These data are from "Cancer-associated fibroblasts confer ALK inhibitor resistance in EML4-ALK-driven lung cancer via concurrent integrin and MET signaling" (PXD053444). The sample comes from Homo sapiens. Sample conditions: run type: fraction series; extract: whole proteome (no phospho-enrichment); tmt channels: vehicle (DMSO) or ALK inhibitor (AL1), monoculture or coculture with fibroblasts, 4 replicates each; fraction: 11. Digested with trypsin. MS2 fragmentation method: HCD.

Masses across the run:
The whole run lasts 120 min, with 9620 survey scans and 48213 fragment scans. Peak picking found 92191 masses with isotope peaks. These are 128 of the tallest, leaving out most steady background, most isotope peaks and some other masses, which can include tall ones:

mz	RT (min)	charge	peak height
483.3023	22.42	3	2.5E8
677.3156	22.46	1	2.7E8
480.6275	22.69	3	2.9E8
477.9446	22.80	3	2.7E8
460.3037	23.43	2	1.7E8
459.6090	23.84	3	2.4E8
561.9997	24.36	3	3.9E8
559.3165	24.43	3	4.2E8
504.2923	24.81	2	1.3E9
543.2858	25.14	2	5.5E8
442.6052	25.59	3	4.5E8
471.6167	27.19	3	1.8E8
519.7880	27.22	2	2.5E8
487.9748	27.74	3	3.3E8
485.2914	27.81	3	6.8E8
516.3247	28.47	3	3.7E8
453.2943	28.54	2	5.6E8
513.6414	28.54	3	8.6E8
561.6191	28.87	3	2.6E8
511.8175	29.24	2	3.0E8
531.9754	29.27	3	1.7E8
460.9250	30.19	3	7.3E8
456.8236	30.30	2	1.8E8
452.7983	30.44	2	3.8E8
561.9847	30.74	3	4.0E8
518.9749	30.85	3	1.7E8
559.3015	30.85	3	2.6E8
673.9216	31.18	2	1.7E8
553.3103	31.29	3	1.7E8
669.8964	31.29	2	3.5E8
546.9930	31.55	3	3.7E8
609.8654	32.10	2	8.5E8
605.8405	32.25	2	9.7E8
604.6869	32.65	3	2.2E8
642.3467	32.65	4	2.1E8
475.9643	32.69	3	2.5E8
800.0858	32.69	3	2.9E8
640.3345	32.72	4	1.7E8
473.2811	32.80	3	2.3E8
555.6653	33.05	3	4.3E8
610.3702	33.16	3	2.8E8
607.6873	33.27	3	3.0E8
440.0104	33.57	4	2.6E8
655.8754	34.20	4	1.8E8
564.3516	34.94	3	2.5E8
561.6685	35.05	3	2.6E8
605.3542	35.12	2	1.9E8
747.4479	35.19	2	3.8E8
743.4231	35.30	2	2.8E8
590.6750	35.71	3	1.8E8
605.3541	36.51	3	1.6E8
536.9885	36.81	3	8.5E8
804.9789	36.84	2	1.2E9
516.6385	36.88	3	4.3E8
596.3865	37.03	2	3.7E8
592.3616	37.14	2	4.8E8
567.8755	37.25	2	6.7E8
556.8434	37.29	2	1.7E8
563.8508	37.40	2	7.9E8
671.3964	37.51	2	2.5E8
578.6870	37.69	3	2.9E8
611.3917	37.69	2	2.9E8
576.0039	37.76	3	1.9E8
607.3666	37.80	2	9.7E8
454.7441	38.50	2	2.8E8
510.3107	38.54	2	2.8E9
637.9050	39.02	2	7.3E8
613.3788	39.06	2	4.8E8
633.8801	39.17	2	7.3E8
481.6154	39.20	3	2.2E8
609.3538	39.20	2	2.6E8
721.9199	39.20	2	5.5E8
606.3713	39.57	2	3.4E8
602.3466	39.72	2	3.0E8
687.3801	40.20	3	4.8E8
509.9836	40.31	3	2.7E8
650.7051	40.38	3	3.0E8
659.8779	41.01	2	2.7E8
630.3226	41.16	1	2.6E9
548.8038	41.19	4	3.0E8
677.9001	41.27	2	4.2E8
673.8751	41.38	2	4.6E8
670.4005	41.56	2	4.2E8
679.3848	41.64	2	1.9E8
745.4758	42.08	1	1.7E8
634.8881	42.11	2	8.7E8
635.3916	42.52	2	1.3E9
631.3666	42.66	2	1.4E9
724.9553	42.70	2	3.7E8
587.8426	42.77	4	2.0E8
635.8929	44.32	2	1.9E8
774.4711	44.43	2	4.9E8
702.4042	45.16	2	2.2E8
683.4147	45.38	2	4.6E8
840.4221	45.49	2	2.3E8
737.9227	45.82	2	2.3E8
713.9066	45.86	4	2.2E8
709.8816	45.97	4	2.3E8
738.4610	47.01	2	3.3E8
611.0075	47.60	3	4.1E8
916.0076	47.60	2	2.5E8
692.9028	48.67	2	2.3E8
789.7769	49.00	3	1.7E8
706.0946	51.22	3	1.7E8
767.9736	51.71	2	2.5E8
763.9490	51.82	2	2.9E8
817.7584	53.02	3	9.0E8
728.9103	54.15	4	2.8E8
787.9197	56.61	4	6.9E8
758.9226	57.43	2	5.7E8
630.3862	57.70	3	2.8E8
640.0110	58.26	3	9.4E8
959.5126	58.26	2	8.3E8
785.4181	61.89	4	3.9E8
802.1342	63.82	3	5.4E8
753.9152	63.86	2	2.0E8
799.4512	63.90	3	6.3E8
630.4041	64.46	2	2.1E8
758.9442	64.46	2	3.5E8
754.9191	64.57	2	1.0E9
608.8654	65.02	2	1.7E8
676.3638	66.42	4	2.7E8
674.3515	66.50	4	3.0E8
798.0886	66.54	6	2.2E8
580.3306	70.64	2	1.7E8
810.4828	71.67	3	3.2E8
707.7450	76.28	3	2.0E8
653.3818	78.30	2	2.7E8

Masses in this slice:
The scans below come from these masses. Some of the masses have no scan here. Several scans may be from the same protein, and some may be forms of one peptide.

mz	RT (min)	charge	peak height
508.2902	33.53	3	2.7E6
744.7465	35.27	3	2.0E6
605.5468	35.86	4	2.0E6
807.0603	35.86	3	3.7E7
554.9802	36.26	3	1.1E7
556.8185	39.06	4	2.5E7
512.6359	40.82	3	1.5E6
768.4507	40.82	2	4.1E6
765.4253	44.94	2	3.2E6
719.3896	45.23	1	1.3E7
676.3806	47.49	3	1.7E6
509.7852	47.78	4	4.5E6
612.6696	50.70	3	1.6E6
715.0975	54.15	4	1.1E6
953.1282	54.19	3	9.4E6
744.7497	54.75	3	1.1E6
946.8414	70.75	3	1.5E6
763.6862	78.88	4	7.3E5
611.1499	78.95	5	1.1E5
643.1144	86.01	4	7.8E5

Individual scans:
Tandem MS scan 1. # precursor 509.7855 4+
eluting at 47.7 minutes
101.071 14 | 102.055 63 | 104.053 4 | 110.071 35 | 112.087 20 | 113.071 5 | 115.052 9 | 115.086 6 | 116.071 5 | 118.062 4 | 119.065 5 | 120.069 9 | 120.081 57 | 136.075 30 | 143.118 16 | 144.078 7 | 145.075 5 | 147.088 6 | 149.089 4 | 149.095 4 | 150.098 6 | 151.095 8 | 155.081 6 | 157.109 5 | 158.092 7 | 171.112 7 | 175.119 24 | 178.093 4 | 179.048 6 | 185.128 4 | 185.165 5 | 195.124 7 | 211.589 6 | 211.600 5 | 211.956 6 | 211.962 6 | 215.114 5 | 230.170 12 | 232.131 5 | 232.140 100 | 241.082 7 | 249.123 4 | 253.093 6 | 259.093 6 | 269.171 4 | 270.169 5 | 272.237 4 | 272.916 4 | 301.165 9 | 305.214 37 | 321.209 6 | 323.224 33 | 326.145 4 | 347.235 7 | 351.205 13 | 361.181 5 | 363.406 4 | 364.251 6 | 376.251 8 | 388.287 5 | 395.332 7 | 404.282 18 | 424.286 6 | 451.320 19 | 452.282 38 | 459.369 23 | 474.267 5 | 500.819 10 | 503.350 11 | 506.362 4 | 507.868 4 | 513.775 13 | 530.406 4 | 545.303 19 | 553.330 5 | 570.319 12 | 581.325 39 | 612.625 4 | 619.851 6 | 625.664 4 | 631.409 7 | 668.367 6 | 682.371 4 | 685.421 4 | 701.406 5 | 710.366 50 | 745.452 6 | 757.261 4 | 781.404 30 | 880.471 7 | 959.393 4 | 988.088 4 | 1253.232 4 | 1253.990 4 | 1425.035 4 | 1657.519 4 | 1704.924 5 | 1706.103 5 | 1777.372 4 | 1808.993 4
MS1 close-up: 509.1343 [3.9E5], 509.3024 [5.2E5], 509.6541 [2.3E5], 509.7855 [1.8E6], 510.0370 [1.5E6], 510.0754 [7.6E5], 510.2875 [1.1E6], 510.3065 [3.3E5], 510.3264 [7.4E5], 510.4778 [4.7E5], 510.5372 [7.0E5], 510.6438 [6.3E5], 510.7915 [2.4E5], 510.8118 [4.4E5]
Best match: [+304.2071]-FEEAVIARDRALEGR
Match confidence: 0.99
Other candidates: none in contention
Peak assignments: 102.06 is imm E; 112.09 is imm R-NH3; 120.08 is imm F; 143.12 is int. AV-CO; 157.11 is y1-H2O; 158.09 is y1-NH3; 171.11 is int. AV; 175.12 is y1; 185.13 is int. IA; 215.11 is y2-NH3; 232.14 is y2; 241.08 is int. EE-H2O; 259.09 is int. EE; 305.21 is whole tag; 351.21 is y6^2+; 361.18 is y3; 424.29 is a1; 452.28 is b1; 474.27 is y4; 513.78 is y9-NH3^2+; 545.30 is y5; 553.33 is a2; 570.32 is y10-NH3^2+; 581.33 is b2; 619.85 is y11-NH3^2+; 668.37 is b9^2+; 682.37 is a3; 701.41 is y6; 710.37 is b3; 781.40 is b4; 880.47 is b5

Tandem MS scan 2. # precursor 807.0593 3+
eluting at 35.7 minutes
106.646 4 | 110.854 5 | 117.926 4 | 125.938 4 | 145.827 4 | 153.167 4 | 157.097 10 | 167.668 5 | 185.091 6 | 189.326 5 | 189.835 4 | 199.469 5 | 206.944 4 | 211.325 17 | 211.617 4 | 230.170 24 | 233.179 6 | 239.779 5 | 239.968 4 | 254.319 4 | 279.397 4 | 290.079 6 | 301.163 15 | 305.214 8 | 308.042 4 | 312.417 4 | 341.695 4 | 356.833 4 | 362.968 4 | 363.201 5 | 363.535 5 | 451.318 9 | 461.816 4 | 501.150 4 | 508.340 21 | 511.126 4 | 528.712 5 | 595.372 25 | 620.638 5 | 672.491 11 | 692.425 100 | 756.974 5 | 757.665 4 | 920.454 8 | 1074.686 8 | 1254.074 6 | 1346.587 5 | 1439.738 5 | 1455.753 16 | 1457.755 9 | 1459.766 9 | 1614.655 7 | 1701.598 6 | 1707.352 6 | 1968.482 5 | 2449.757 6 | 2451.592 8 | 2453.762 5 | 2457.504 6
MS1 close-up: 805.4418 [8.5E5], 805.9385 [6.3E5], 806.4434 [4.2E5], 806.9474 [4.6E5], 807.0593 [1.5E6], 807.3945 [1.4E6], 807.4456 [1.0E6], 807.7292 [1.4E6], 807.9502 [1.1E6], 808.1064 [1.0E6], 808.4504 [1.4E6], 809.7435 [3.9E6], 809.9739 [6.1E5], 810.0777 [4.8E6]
Best match: [+304.2071]-SRC[+57.0215]PDGSTC[+57.0215]C[+57.0215]ELPSGK[+304.2071]
Match confidence: 0.90
Other candidates: none in contention
Peak assignments: 305.21 is whole tag; 451.32 is y1; 508.34 is y2; 595.37 is y3; 692.43 is y4; 920.45 is b5; 1614.66 is b11

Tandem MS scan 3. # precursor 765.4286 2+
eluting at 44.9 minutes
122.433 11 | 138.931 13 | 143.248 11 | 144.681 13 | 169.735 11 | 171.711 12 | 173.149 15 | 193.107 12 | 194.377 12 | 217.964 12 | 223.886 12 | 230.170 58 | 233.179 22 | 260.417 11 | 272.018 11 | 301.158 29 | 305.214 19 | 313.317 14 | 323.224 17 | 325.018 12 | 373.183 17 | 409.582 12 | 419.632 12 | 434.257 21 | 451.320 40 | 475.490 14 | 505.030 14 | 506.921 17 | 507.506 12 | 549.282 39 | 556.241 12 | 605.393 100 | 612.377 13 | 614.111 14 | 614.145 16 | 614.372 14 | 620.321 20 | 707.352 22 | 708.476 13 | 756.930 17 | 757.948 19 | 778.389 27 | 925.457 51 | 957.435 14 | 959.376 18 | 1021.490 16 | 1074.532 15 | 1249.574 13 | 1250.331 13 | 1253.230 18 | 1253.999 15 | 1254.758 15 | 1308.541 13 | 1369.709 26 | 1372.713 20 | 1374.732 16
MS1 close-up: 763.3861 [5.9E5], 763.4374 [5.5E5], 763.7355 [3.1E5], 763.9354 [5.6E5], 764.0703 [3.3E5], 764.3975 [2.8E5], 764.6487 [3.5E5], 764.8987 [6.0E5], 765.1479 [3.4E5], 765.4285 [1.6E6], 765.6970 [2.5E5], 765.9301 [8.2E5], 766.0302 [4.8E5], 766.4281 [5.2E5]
Best match: [+304.2071]-EDASAFPGK[+304.2071]
Match confidence: 0.99
Other candidates: none in contention
Peak assignments: 305.21 is whole tag; 434.26 is b1; 451.32 is y1; 549.28 is b2; 605.39 is y3; 620.32 is b3; 707.35 is b4; 778.39 is b5; 925.46 is b6

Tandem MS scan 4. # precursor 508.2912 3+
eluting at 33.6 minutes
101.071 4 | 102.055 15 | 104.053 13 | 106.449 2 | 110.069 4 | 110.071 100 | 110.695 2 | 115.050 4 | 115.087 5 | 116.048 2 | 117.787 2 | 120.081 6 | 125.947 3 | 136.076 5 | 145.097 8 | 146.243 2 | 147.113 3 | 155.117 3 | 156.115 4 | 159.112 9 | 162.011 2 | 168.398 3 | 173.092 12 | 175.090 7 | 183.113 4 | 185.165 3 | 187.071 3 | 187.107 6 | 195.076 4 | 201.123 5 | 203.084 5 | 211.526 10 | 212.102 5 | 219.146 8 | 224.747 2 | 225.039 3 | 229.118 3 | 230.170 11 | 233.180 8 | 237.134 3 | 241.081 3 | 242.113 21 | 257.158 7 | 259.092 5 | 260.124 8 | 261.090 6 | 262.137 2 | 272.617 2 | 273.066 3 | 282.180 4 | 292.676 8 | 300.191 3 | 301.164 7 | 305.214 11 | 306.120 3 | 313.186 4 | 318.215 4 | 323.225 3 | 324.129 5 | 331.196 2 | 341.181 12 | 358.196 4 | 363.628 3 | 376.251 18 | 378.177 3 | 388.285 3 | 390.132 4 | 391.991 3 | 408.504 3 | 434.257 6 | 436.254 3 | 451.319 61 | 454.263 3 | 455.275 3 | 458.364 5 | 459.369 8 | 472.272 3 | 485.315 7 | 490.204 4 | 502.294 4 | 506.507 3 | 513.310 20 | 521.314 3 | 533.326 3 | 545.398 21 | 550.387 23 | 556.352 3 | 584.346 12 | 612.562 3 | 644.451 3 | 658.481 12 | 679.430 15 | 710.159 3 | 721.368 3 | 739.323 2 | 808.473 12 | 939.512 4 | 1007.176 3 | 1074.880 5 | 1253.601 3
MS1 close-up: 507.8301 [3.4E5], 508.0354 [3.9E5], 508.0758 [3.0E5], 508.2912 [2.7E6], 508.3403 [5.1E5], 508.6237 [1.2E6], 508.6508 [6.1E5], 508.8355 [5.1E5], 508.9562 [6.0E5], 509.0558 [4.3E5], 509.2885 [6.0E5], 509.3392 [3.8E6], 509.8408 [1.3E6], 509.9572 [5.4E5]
Best match: [+304.2071]-AHAMEEVK[+304.2071]
Match confidence: 0.99
Other candidates: none in contention
Peak assignments: 102.06 is imm E; 104.05 is imm M; 110.07 is imm H; 175.09 is int. AM-CO; 201.12 is int. EV-CO; 203.08 is int. AM; 229.12 is int. EV; 241.08 is int. EE-H2O; 257.16 is b2^2+; 259.09 is int. EE; 261.09 is int. ME; 292.68 is b3^2+; 305.21 is whole tag; 358.20 is b4^2+; 376.25 is b1; 390.13 is int. MEE; 451.32 is y1; 485.32 is a2; 513.31 is b2; 550.39 is y2; 556.35 is a3; 584.35 is b3; 679.43 is y3; 808.47 is y4; 939.51 is y5

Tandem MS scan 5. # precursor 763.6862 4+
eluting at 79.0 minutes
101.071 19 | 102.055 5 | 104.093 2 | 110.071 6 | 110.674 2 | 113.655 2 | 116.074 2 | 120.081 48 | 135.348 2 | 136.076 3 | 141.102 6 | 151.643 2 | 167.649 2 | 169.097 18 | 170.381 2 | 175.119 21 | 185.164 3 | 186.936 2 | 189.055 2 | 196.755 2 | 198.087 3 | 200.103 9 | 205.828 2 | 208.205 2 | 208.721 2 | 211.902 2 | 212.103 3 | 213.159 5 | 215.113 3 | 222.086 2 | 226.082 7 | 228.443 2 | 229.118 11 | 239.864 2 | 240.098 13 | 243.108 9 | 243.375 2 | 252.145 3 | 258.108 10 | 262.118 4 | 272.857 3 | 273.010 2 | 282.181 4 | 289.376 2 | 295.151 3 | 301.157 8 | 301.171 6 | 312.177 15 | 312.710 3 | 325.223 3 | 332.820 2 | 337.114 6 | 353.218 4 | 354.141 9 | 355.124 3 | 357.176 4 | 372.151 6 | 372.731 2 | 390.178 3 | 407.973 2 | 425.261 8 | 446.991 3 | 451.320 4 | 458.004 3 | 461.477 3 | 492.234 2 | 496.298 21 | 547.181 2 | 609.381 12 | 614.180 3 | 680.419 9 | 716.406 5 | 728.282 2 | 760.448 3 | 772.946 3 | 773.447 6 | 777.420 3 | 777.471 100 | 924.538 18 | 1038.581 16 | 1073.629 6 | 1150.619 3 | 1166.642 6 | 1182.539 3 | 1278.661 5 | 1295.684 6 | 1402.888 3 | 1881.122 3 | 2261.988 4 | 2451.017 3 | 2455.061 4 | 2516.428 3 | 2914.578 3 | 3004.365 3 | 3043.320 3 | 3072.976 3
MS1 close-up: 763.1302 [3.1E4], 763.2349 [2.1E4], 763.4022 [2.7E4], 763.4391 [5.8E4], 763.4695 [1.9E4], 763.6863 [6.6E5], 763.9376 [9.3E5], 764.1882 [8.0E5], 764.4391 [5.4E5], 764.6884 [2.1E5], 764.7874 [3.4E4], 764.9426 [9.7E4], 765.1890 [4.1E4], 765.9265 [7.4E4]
Best match: [+304.2071]-SVQRC[+57.0215]IALAQLLVEQNFPAIAIHR
Match confidence: 0.99
Other candidates: none in contention
Peak assignments: 101.07 is imm Q; 102.06 is imm E; 110.07 is imm H; 120.08 is imm F; 141.10 is int. PA-CO; 169.10 is int. PA; 175.12 is y1; 185.16 is int. LV-CO; 200.10 is int. AQ; 213.16 is int. LV; 215.11 is int. QN-CO; 229.12 is int. VE; 240.10 is int. EQ-H2O; 243.11 is int. QN; 258.11 is int. EQ; 262.12 is int. NF; 282.18 is int. PAI; 295.15 is y2-NH3; 312.18 is y2; 353.22 is int. PAIA; 354.14 is int. EQN-H2O; 357.18 is int. VEQ; 372.15 is int. EQN; 390.18 is int. QNF; 425.26 is y3; 496.30 is y4; 609.38 is y5; 680.42 is y6; 716.41 is b10^2+; 760.45 is y7-NH3; 772.95 is b11^2+; 773.45 is b11^2+ M+1; 777.47 is y7; 924.54 is y8; 1038.58 is y9; 1166.64 is y10; 1278.66 is y11-NH3; 1295.68 is y11

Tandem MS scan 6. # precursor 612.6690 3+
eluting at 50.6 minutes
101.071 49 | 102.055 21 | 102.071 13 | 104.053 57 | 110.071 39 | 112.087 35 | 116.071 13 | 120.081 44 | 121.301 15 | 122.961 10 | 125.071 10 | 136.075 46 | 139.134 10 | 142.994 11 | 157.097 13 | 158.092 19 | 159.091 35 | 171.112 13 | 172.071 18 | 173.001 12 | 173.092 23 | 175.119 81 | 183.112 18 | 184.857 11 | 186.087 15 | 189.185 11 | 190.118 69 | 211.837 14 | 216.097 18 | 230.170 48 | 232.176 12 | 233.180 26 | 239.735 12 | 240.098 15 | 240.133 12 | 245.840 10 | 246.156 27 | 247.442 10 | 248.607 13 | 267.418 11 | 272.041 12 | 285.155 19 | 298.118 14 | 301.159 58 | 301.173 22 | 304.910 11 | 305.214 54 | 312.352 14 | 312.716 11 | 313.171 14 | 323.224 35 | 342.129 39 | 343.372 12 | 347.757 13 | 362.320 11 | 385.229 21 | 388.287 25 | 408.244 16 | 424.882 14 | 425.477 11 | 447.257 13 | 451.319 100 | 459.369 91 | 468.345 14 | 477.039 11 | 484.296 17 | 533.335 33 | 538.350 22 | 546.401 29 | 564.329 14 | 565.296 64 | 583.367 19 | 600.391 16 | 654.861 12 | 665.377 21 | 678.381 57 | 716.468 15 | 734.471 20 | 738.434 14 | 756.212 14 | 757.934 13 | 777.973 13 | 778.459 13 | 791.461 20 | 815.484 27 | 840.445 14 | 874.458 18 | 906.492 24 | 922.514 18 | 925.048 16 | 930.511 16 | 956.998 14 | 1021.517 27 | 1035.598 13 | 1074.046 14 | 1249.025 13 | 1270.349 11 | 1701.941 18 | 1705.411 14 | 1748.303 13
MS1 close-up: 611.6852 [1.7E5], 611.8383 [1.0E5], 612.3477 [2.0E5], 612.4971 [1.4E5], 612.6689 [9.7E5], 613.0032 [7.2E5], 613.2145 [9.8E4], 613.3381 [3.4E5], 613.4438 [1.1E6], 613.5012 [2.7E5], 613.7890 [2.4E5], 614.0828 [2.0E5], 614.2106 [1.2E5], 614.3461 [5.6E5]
Best match: [+304.2071]-MELIDDNTVVRAR
Match confidence: 0.99
Other candidates: none in contention
Peak assignments: 102.06 is imm E; 104.05 is imm M; 112.09 is imm R-NH3; 158.09 is y1-NH3; 175.12 is y1; 246.16 is y2; 305.21 is whole tag; 385.23 is y3-NH3; 408.24 is y7^2+; 484.30 is y4-NH3; 565.30 is b2; 583.37 is y5-NH3; 600.39 is y5; 678.38 is b3; 791.46 is b4; 815.48 is y7; 906.49 is b5; 930.51 is y8; 1021.52 is b6

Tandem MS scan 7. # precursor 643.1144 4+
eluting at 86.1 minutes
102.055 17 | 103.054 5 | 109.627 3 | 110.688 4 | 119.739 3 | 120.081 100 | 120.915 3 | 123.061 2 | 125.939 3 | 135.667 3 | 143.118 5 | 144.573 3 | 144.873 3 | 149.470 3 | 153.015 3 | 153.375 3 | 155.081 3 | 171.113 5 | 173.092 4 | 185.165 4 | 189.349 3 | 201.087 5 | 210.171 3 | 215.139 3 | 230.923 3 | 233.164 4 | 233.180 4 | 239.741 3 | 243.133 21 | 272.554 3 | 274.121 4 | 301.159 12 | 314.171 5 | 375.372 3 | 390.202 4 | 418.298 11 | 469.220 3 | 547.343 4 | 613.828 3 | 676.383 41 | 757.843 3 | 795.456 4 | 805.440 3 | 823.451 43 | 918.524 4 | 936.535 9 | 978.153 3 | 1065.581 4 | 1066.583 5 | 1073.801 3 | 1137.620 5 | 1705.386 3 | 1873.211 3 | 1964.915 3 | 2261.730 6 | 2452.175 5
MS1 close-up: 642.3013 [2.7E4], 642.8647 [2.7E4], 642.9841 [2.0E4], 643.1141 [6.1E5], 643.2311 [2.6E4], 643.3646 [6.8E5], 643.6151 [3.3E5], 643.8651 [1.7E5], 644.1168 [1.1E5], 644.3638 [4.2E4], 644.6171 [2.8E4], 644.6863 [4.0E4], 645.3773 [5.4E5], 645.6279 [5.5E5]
Best match: [+304.2071]-IEEFLEAVLC[+57.0215]PPRYPK[+304.2071]
Match confidence: 0.70
Other candidates: none of these - 0.30
Peak assignments: 102.06 is imm E; 120.08 is imm F; 143.12 is int. AV-CO; 171.11 is int. AV; 173.09 is int. EA-CO; 201.09 is int. EA; 215.14 is int. LE-CO; 243.13 is int. LE; 274.12 is int. LC[+57.0215]; 314.17 is int. LEA; 390.20 is int. EFL; 418.30 is b1; 547.34 is b2; 676.38 is b3; 795.46 is a4; 805.44 is b4-H2O; 823.45 is b4; 918.52 is b5-H2O; 936.54 is b5; 1065.58 is b6; 1066.58 is b6 M+1

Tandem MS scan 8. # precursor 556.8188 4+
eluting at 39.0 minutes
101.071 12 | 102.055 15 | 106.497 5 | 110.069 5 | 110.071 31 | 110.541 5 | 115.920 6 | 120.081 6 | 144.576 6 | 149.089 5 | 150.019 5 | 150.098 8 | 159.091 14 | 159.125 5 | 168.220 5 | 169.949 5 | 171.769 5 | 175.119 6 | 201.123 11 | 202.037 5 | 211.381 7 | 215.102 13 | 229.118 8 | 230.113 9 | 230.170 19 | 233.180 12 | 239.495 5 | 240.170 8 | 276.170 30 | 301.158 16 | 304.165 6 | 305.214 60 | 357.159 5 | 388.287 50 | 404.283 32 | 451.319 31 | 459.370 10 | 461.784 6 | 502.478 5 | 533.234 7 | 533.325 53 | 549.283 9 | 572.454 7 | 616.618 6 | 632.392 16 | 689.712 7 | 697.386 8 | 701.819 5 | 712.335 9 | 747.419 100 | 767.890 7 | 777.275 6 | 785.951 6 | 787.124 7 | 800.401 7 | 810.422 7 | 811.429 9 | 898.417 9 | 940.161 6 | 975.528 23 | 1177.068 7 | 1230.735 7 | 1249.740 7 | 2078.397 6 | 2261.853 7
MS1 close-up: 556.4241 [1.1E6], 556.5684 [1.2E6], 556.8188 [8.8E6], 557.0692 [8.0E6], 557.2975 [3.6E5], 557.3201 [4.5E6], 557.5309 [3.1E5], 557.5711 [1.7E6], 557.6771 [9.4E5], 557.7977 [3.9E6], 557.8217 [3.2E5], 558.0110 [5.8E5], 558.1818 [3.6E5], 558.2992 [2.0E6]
Best match: [+304.2071]-VEVDLDQTQRERK[+304.2071]
Match confidence: 0.90
Other candidates: none in contention
Peak assignments: 101.07 is imm Q; 102.06 is imm E; 305.21 is whole tag; 404.28 is b1; 451.32 is y1; 533.33 is b2; 632.39 is b3; 747.42 is b4; 975.53 is b6

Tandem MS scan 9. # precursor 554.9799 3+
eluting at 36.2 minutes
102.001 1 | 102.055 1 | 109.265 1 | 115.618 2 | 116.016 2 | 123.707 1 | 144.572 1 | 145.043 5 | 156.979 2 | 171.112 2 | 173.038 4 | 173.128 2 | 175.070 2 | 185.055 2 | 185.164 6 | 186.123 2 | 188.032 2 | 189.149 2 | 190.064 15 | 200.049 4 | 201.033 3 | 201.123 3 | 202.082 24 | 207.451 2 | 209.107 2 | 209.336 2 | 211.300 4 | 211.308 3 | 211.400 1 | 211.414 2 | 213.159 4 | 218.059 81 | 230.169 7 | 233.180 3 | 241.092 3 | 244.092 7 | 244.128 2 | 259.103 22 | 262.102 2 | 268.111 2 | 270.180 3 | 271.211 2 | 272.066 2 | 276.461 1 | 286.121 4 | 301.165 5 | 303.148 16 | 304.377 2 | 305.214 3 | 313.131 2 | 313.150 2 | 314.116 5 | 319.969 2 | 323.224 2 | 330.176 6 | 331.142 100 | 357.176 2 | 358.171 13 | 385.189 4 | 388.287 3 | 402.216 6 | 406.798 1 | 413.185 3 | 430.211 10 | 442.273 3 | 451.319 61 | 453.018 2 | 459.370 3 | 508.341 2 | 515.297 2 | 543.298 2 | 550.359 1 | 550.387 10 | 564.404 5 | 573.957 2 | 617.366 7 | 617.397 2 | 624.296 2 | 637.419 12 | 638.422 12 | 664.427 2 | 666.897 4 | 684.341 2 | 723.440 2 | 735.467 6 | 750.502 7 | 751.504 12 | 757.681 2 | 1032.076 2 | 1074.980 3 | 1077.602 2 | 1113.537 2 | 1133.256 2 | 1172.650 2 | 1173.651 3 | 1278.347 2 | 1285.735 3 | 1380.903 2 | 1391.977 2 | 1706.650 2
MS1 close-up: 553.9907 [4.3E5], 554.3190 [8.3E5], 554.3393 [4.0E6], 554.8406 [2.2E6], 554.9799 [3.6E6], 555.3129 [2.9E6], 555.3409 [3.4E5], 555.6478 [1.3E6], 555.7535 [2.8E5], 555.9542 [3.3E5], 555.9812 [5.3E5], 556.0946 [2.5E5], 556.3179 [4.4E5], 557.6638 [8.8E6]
Best match: C[+57.0215]GLVIGRGGENVK[+304.2071]
Match confidence: 0.99
Other candidates: none in contention
Peak assignments: 102.06 is imm E; 171.11 is int. GL; 185.16 is int. LV-CO; 190.06 is a2; 200.05 is b2-H2O; 213.16 is int. LV; 218.06 is b2; 244.09 is int. EN; 270.18 is int. GLV; 303.15 is a3; 305.21 is whole tag; 313.13 is b3-H2O; 331.14 is b3; 402.22 is a4; 430.21 is b4; 451.32 is y1; 515.30 is a5; 543.30 is b5; 550.39 is y2; 617.37 is y9^2+; 664.43 is y3; 666.90 is y10^2+; 723.44 is y11^2+; 1113.54 is b11

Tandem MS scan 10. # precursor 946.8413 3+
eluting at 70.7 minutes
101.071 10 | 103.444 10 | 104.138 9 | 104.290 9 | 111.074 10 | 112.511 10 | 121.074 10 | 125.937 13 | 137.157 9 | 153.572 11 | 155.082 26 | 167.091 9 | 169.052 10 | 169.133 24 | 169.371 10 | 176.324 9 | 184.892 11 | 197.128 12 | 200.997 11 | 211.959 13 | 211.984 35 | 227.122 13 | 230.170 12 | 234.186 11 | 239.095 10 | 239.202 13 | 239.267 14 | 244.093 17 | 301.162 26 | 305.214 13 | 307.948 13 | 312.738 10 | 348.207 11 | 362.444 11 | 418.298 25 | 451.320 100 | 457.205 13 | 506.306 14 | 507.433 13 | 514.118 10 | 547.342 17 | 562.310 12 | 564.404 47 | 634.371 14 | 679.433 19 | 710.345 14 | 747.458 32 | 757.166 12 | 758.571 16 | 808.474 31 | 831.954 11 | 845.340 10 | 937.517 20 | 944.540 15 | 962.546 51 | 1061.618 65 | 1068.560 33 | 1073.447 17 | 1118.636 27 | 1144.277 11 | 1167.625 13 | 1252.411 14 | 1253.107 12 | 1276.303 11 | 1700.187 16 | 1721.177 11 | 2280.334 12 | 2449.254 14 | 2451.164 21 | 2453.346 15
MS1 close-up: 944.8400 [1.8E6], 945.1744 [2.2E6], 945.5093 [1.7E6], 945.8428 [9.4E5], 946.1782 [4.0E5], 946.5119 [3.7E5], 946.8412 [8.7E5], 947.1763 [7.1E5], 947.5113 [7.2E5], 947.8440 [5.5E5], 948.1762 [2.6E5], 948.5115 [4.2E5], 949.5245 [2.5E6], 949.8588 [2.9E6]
Best match: [+304.2071]-LESLSQVGPVNENVMEEDLK[+304.2071]
Match confidence: 0.99
Other candidates: none in contention
Peak assignments: 101.07 is imm Q; 155.08 is int. GP; 169.13 is int. PV-CO; 197.13 is int. PV; 244.09 is int. NE; 305.21 is whole tag; 418.30 is b1; 451.32 is y1; 457.21 is int. VNEN; 547.34 is b2; 564.40 is y2; 634.37 is b3; 679.43 is y3; 747.46 is b4; 808.47 is y4; 937.52 is y5; 944.54 is b6-H2O; 962.55 is b6; 1061.62 is b7; 1068.56 is y6; 1118.64 is b8; 1167.63 is y7

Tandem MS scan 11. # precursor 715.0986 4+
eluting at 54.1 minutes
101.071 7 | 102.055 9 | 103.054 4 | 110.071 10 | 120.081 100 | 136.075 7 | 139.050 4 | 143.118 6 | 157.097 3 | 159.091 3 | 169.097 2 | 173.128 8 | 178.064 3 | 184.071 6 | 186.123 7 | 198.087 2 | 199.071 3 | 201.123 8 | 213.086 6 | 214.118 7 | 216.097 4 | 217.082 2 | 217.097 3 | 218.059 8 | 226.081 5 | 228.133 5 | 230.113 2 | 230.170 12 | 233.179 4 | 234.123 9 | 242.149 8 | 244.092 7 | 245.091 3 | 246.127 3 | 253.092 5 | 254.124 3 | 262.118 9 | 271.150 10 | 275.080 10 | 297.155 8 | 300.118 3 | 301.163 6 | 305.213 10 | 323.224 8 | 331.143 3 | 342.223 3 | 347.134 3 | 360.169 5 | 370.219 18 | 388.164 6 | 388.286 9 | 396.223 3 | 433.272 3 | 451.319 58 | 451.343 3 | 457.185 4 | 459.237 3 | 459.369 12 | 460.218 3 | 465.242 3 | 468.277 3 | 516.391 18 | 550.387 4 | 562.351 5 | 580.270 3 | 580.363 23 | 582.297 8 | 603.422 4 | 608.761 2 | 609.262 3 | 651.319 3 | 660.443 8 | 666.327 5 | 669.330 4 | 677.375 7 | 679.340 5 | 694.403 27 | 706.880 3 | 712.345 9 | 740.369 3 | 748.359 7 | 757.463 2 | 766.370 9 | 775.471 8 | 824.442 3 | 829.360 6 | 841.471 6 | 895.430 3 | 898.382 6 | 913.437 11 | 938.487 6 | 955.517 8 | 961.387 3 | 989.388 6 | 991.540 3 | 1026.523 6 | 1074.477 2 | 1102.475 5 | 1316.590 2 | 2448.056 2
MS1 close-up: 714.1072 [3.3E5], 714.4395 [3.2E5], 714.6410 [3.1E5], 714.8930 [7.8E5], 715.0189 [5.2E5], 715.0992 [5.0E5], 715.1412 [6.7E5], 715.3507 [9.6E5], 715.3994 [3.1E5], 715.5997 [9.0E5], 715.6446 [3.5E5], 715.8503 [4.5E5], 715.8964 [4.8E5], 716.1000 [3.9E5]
Best match: NRVPDSC[+57.0215]C[+57.0215]INVTVGC[+57.0215]GINFNEK[+304.2071]
Match confidence: 0.99
Other candidates: none in contention
Peak assignments: 102.06 is imm E; 120.08 is imm F; 157.10 is int. VG; 173.13 is int. VT-CO; 186.12 is int. NV-CO; 201.12 is int. VT; 213.09 is int. PD; 214.12 is int. NV; 216.10 is int. NE-CO; 218.06 is int. GC[+57.0215]; 226.08 is int. NE-H2O; 228.13 is int. IN; 234.12 is int. NF-CO; 244.09 is int. NE; 254.12 is b2-NH3; 262.12 is int. NF; 271.15 is b2; 275.08 is int. GC[+57.0215]G; 300.12 is int. PDS; 305.21 is whole tag; 331.14 is int. C[+57.0215]GI; 342.22 is a3; 370.22 is b3; 388.16 is int. C[+57.0215]IN; 451.32 is y1; 562.35 is y2-H2O; 580.36 is y2; 582.30 is b5; 608.76 is b10^2+; 609.26 is b10^2+ M+1; 651.32 is b6-H2O; 669.33 is b6; 677.38 is y3-NH3; 694.40 is y3; 824.44 is y4-NH3; 829.36 is b7; 841.47 is y4; 938.49 is y5-NH3; 955.52 is y5; 989.39 is b8; 1074.48 is a9; 1102.48 is b9

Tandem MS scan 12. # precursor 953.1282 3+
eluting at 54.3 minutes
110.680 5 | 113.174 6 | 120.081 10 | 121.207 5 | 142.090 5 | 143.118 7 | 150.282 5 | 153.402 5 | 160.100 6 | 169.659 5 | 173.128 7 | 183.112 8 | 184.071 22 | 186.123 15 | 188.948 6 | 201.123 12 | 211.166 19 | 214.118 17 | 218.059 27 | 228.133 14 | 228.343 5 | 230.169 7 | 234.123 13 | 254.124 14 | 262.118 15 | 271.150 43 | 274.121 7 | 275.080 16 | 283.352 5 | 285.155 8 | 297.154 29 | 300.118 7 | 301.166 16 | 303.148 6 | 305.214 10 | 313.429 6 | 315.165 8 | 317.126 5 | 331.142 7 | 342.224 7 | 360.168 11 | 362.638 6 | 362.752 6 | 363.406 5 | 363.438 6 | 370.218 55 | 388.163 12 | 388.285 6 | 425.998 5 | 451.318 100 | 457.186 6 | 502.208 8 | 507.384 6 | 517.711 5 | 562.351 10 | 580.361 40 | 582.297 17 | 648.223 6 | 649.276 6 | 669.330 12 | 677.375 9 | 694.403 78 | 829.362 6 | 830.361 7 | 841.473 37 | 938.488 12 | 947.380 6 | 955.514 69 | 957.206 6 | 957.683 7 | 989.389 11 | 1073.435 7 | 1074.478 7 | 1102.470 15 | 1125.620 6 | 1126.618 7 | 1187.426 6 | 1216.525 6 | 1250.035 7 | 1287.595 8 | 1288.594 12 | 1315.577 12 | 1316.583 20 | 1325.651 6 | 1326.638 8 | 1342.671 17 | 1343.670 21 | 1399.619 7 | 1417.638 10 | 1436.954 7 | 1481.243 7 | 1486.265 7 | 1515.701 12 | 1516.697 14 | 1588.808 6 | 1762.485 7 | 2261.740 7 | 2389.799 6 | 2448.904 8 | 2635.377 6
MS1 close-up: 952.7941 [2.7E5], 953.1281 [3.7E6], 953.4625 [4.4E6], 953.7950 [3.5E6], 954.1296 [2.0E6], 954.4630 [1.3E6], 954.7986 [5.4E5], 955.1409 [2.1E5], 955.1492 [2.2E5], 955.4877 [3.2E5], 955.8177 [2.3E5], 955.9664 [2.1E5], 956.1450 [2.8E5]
The same neutral mass as scan 11, at another charge and at about the same time. Shared peaks include scan 11's b7, b8, b9, y1, y2, y3, y4 and y5.
Best match: NRVPDSC[+57.0215]C[+57.0215]INVTVGC[+57.0215]GINFNEK[+304.2071]
Match confidence: 0.99
Other candidates: none in contention
Peak assignments: 120.08 is imm F; 173.13 is int. VT-CO; 183.11 is int. VT-H2O; 186.12 is int. NV-CO; 201.12 is int. VT; 214.12 is int. NV; 218.06 is int. GC[+57.0215]; 228.13 is int. IN; 234.12 is int. NF-CO; 254.12 is b2-NH3; 262.12 is int. NF; 271.15 is b2; 274.12 is int. C[+57.0215]I; 275.08 is int. GC[+57.0215]G; 285.16 is int. GIN; 297.15 is int. NVT-H2O; 300.12 is int. PDS; 305.21 is whole tag; 315.17 is int. NVT; 317.13 is int. VGC[+57.0215]; 331.14 is int. C[+57.0215]GI; 342.22 is a3; 370.22 is b3; 388.16 is int. C[+57.0215]IN; 451.32 is y1; 562.35 is y2-H2O; 580.36 is y2; 582.30 is b5; 669.33 is b6; 677.38 is y3-NH3; 694.40 is y3; 829.36 is b7; 841.47 is y4; 938.49 is y5-NH3; 955.51 is y5; 989.39 is b8; 1074.48 is a9; 1102.47 is b9; 1125.62 is y7; 1126.62 is y7 M+1; 1216.53 is b10; 1287.60 is a11; 1288.59 is a11 M+1; 1315.58 is b11; 1325.65 is y9-NH3; 1342.67 is y9; 1343.67 is y9 M+1; 1515.70 is b13; 1516.70 is b13 M+1

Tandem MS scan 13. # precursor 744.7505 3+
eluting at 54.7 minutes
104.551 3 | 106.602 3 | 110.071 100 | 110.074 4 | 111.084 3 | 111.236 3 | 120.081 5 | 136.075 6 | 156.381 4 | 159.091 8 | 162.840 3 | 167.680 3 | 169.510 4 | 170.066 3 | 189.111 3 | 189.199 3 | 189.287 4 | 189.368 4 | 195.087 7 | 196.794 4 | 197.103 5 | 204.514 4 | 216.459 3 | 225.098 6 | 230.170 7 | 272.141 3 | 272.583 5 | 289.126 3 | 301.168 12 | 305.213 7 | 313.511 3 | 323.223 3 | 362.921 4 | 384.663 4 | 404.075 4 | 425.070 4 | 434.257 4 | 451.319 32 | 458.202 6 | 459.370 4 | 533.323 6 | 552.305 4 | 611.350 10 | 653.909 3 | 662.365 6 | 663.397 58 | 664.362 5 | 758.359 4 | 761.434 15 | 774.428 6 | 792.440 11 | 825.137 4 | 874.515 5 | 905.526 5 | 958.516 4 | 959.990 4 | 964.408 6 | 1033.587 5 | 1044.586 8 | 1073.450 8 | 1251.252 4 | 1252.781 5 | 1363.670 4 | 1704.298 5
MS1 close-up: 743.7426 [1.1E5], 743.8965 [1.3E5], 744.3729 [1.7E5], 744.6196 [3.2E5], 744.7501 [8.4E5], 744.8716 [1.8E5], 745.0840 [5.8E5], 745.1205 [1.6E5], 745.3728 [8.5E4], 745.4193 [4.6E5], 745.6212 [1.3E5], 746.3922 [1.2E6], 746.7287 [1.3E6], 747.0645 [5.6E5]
Best match: [+304.2071]-LDEVITSHGAIEPDK[+304.2071]
Match confidence: 0.99
Other candidates: none in contention
Peak assignments: 110.07 is imm H; 195.09 is int. HG; 197.10 is int. SH-CO; 225.10 is int. SH; 305.21 is whole tag; 451.32 is y1; 533.32 is b2; 662.37 is b3; 663.40 is y3; 664.36 is b10^2+; 761.43 is b4; 774.43 is y4-H2O; 792.44 is y4; 874.52 is b5; 905.53 is y5; 1033.59 is y7; 1044.59 is b7-H2O

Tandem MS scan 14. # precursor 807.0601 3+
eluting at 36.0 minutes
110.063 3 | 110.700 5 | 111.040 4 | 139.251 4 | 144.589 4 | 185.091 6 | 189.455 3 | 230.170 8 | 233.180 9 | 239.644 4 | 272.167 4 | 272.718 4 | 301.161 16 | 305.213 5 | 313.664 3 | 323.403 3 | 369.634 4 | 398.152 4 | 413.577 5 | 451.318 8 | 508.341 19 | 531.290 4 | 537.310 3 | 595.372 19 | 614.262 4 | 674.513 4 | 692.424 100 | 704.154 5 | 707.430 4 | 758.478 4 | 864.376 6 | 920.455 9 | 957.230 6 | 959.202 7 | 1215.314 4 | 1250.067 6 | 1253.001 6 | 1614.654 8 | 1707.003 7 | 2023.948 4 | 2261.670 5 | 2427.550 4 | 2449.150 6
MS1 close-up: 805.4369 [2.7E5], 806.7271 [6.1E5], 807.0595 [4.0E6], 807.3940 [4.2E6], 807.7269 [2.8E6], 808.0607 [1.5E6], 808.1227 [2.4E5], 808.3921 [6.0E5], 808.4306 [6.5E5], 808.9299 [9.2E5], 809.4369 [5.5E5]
The same precursor as scan 2 and at about the same time. Recurring here: that scan's b5, b11, y1, y2, y3 and y4.
Best match: [+304.2071]-SRC[+57.0215]PDGSTC[+57.0215]C[+57.0215]ELPSGK[+304.2071]
Match confidence: 0.90
Other candidates: none in contention
Peak assignments: 185.09 is int. PS; 305.21 is whole tag; 451.32 is y1; 508.34 is y2; 595.37 is y3; 692.42 is y4; 864.38 is b12^2+; 920.46 is b5; 1614.65 is b11

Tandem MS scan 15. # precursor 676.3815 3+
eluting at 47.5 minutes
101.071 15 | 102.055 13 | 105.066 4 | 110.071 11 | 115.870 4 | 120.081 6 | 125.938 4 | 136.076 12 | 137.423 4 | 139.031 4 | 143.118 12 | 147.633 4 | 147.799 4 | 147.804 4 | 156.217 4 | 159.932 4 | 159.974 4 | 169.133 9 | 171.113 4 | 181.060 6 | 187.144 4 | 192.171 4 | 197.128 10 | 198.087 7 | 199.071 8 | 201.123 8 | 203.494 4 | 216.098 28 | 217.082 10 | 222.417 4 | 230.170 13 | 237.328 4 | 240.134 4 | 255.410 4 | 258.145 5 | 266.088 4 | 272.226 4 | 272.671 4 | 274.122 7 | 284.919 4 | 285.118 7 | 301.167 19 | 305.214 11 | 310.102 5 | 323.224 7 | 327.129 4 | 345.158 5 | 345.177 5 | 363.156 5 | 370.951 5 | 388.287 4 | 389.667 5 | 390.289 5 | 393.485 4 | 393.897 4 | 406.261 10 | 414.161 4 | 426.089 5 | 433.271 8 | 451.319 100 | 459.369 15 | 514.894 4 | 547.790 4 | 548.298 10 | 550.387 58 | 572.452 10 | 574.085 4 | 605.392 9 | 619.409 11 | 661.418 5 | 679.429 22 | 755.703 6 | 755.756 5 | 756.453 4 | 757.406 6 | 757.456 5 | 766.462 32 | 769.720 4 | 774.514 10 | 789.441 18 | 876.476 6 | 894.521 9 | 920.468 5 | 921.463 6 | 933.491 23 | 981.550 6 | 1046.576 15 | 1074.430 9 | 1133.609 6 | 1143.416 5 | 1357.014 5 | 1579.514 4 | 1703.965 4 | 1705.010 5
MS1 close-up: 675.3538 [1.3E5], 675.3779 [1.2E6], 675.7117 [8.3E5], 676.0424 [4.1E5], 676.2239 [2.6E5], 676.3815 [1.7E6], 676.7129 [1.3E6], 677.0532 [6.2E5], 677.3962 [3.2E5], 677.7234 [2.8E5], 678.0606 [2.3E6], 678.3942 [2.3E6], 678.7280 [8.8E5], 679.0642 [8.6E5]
Best match: [+304.2071]-QDQISGLSQSEVK[+304.2071]
Match confidence: 0.99
Other candidates: none in contention
Peak assignments: 101.07 is imm Q; 102.06 is imm E; 240.13 is int. ISG-H2O; 258.15 is int. ISG; 305.21 is whole tag; 345.18 is int. SGLS; 433.27 is b1; 451.32 is y1; 548.30 is b2; 550.39 is y2; 661.42 is y3-H2O; 679.43 is y3; 766.46 is y4; 789.44 is b4; 876.48 is b5; 894.52 is y5; 933.49 is b6; 981.55 is y6; 1046.58 is b7; 1133.61 is b8

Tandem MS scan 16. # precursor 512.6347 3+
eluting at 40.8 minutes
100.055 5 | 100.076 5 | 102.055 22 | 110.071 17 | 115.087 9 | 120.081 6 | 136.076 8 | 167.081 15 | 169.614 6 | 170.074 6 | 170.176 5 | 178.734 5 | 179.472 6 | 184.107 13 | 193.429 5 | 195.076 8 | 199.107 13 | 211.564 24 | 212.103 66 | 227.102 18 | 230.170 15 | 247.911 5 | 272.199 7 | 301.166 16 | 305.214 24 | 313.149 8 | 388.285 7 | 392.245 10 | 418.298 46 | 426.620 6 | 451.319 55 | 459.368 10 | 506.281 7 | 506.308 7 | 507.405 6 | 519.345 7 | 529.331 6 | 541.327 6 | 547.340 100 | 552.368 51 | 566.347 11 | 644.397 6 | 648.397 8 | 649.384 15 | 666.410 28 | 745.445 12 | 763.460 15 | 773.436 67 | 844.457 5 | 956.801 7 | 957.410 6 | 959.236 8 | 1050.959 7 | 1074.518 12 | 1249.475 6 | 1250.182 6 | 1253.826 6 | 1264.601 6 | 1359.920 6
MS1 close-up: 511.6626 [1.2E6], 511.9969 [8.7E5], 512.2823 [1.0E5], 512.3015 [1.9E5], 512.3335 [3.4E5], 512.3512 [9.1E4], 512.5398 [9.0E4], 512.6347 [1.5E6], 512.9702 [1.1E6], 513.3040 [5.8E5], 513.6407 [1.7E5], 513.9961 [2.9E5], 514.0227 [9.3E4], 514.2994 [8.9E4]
Best match: [+304.2071]-LEPEPNTK[+304.2071]
Match confidence: 0.99
Other candidates: none in contention
Peak assignments: 102.06 is imm E; 184.11 is int. PN-CO; 199.11 is int. EP-CO; 212.10 is int. PN; 227.10 is int. EP; 305.21 is whole tag; 313.15 is int. PNT; 418.30 is b1; 451.32 is y1; 519.35 is a2; 529.33 is b2-H2O; 547.34 is b2; 552.37 is y2; 644.40 is b3; 648.40 is y3-H2O; 649.38 is y3-NH3; 666.41 is y3; 745.45 is y4-H2O; 763.46 is y4; 773.44 is b4

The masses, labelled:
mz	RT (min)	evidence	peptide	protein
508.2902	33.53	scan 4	[+304.2071]-AHAMEEVK[+304.2071]	KHDRBS1
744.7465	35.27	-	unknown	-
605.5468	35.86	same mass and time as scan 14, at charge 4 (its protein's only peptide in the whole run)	[+304.2071]-SRC[+57.0215]PDGSTC[+57.0215]C[+57.0215]ELPSGK[+304.2071]	GRN (rests on one peptide)
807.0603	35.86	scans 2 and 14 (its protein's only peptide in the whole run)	[+304.2071]-SRC[+57.0215]PDGSTC[+57.0215]C[+57.0215]ELPSGK[+304.2071]	GRN (rests on one peptide)
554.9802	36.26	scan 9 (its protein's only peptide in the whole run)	C[+57.0215]GLVIGRGGENVK[+304.2071]	KHSRP (rests on one peptide)
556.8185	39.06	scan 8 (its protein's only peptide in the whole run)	[+304.2071]-VEVDLDQTQRERK[+304.2071]	GALNT5 (rests on one peptide)
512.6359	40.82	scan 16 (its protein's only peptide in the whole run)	[+304.2071]-LEPEPNTK[+304.2071]	STX18 (rests on one peptide)
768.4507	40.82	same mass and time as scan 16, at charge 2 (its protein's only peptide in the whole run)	[+304.2071]-LEPEPNTK[+304.2071]	STX18 (rests on one peptide)
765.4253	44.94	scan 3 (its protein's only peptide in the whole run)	[+304.2071]-EDASAFPGK[+304.2071]	FHIP2A (rests on one peptide)
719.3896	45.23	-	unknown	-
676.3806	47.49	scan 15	[+304.2071]-QDQISGLSQSEVK[+304.2071]	SCAF11
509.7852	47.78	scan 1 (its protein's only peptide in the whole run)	[+304.2071]-FEEAVIARDRALEGR	TRAPPC5 (rests on one peptide)
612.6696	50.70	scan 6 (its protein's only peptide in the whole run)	[+304.2071]-MELIDDNTVVRAR	ESRP1 (rests on one peptide)
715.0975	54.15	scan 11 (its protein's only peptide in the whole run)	NRVPDSC[+57.0215]C[+57.0215]INVTVGC[+57.0215]GINFNEK[+304.2071]	CD63 (rests on one peptide)
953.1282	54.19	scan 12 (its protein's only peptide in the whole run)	NRVPDSC[+57.0215]C[+57.0215]INVTVGC[+57.0215]GINFNEK[+304.2071]	CD63 (rests on one peptide)
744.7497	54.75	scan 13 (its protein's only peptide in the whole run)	[+304.2071]-LDEVITSHGAIEPDK[+304.2071]	NMT2 (rests on one peptide)
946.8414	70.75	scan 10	[+304.2071]-LESLSQVGPVNENVMEEDLK[+304.2071]	ZNF638
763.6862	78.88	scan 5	[+304.2071]-SVQRC[+57.0215]IALAQLLVEQNFPAIAIHR	DDX39B
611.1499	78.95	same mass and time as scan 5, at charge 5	[+304.2071]-SVQRC[+57.0215]IALAQLLVEQNFPAIAIHR	DDX39B
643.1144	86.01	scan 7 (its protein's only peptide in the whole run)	[+304.2071]-IEEFLEAVLC[+57.0215]PPRYPK[+304.2071] (uncertain)	CLIC1, if the peptide is right (rests on one peptide)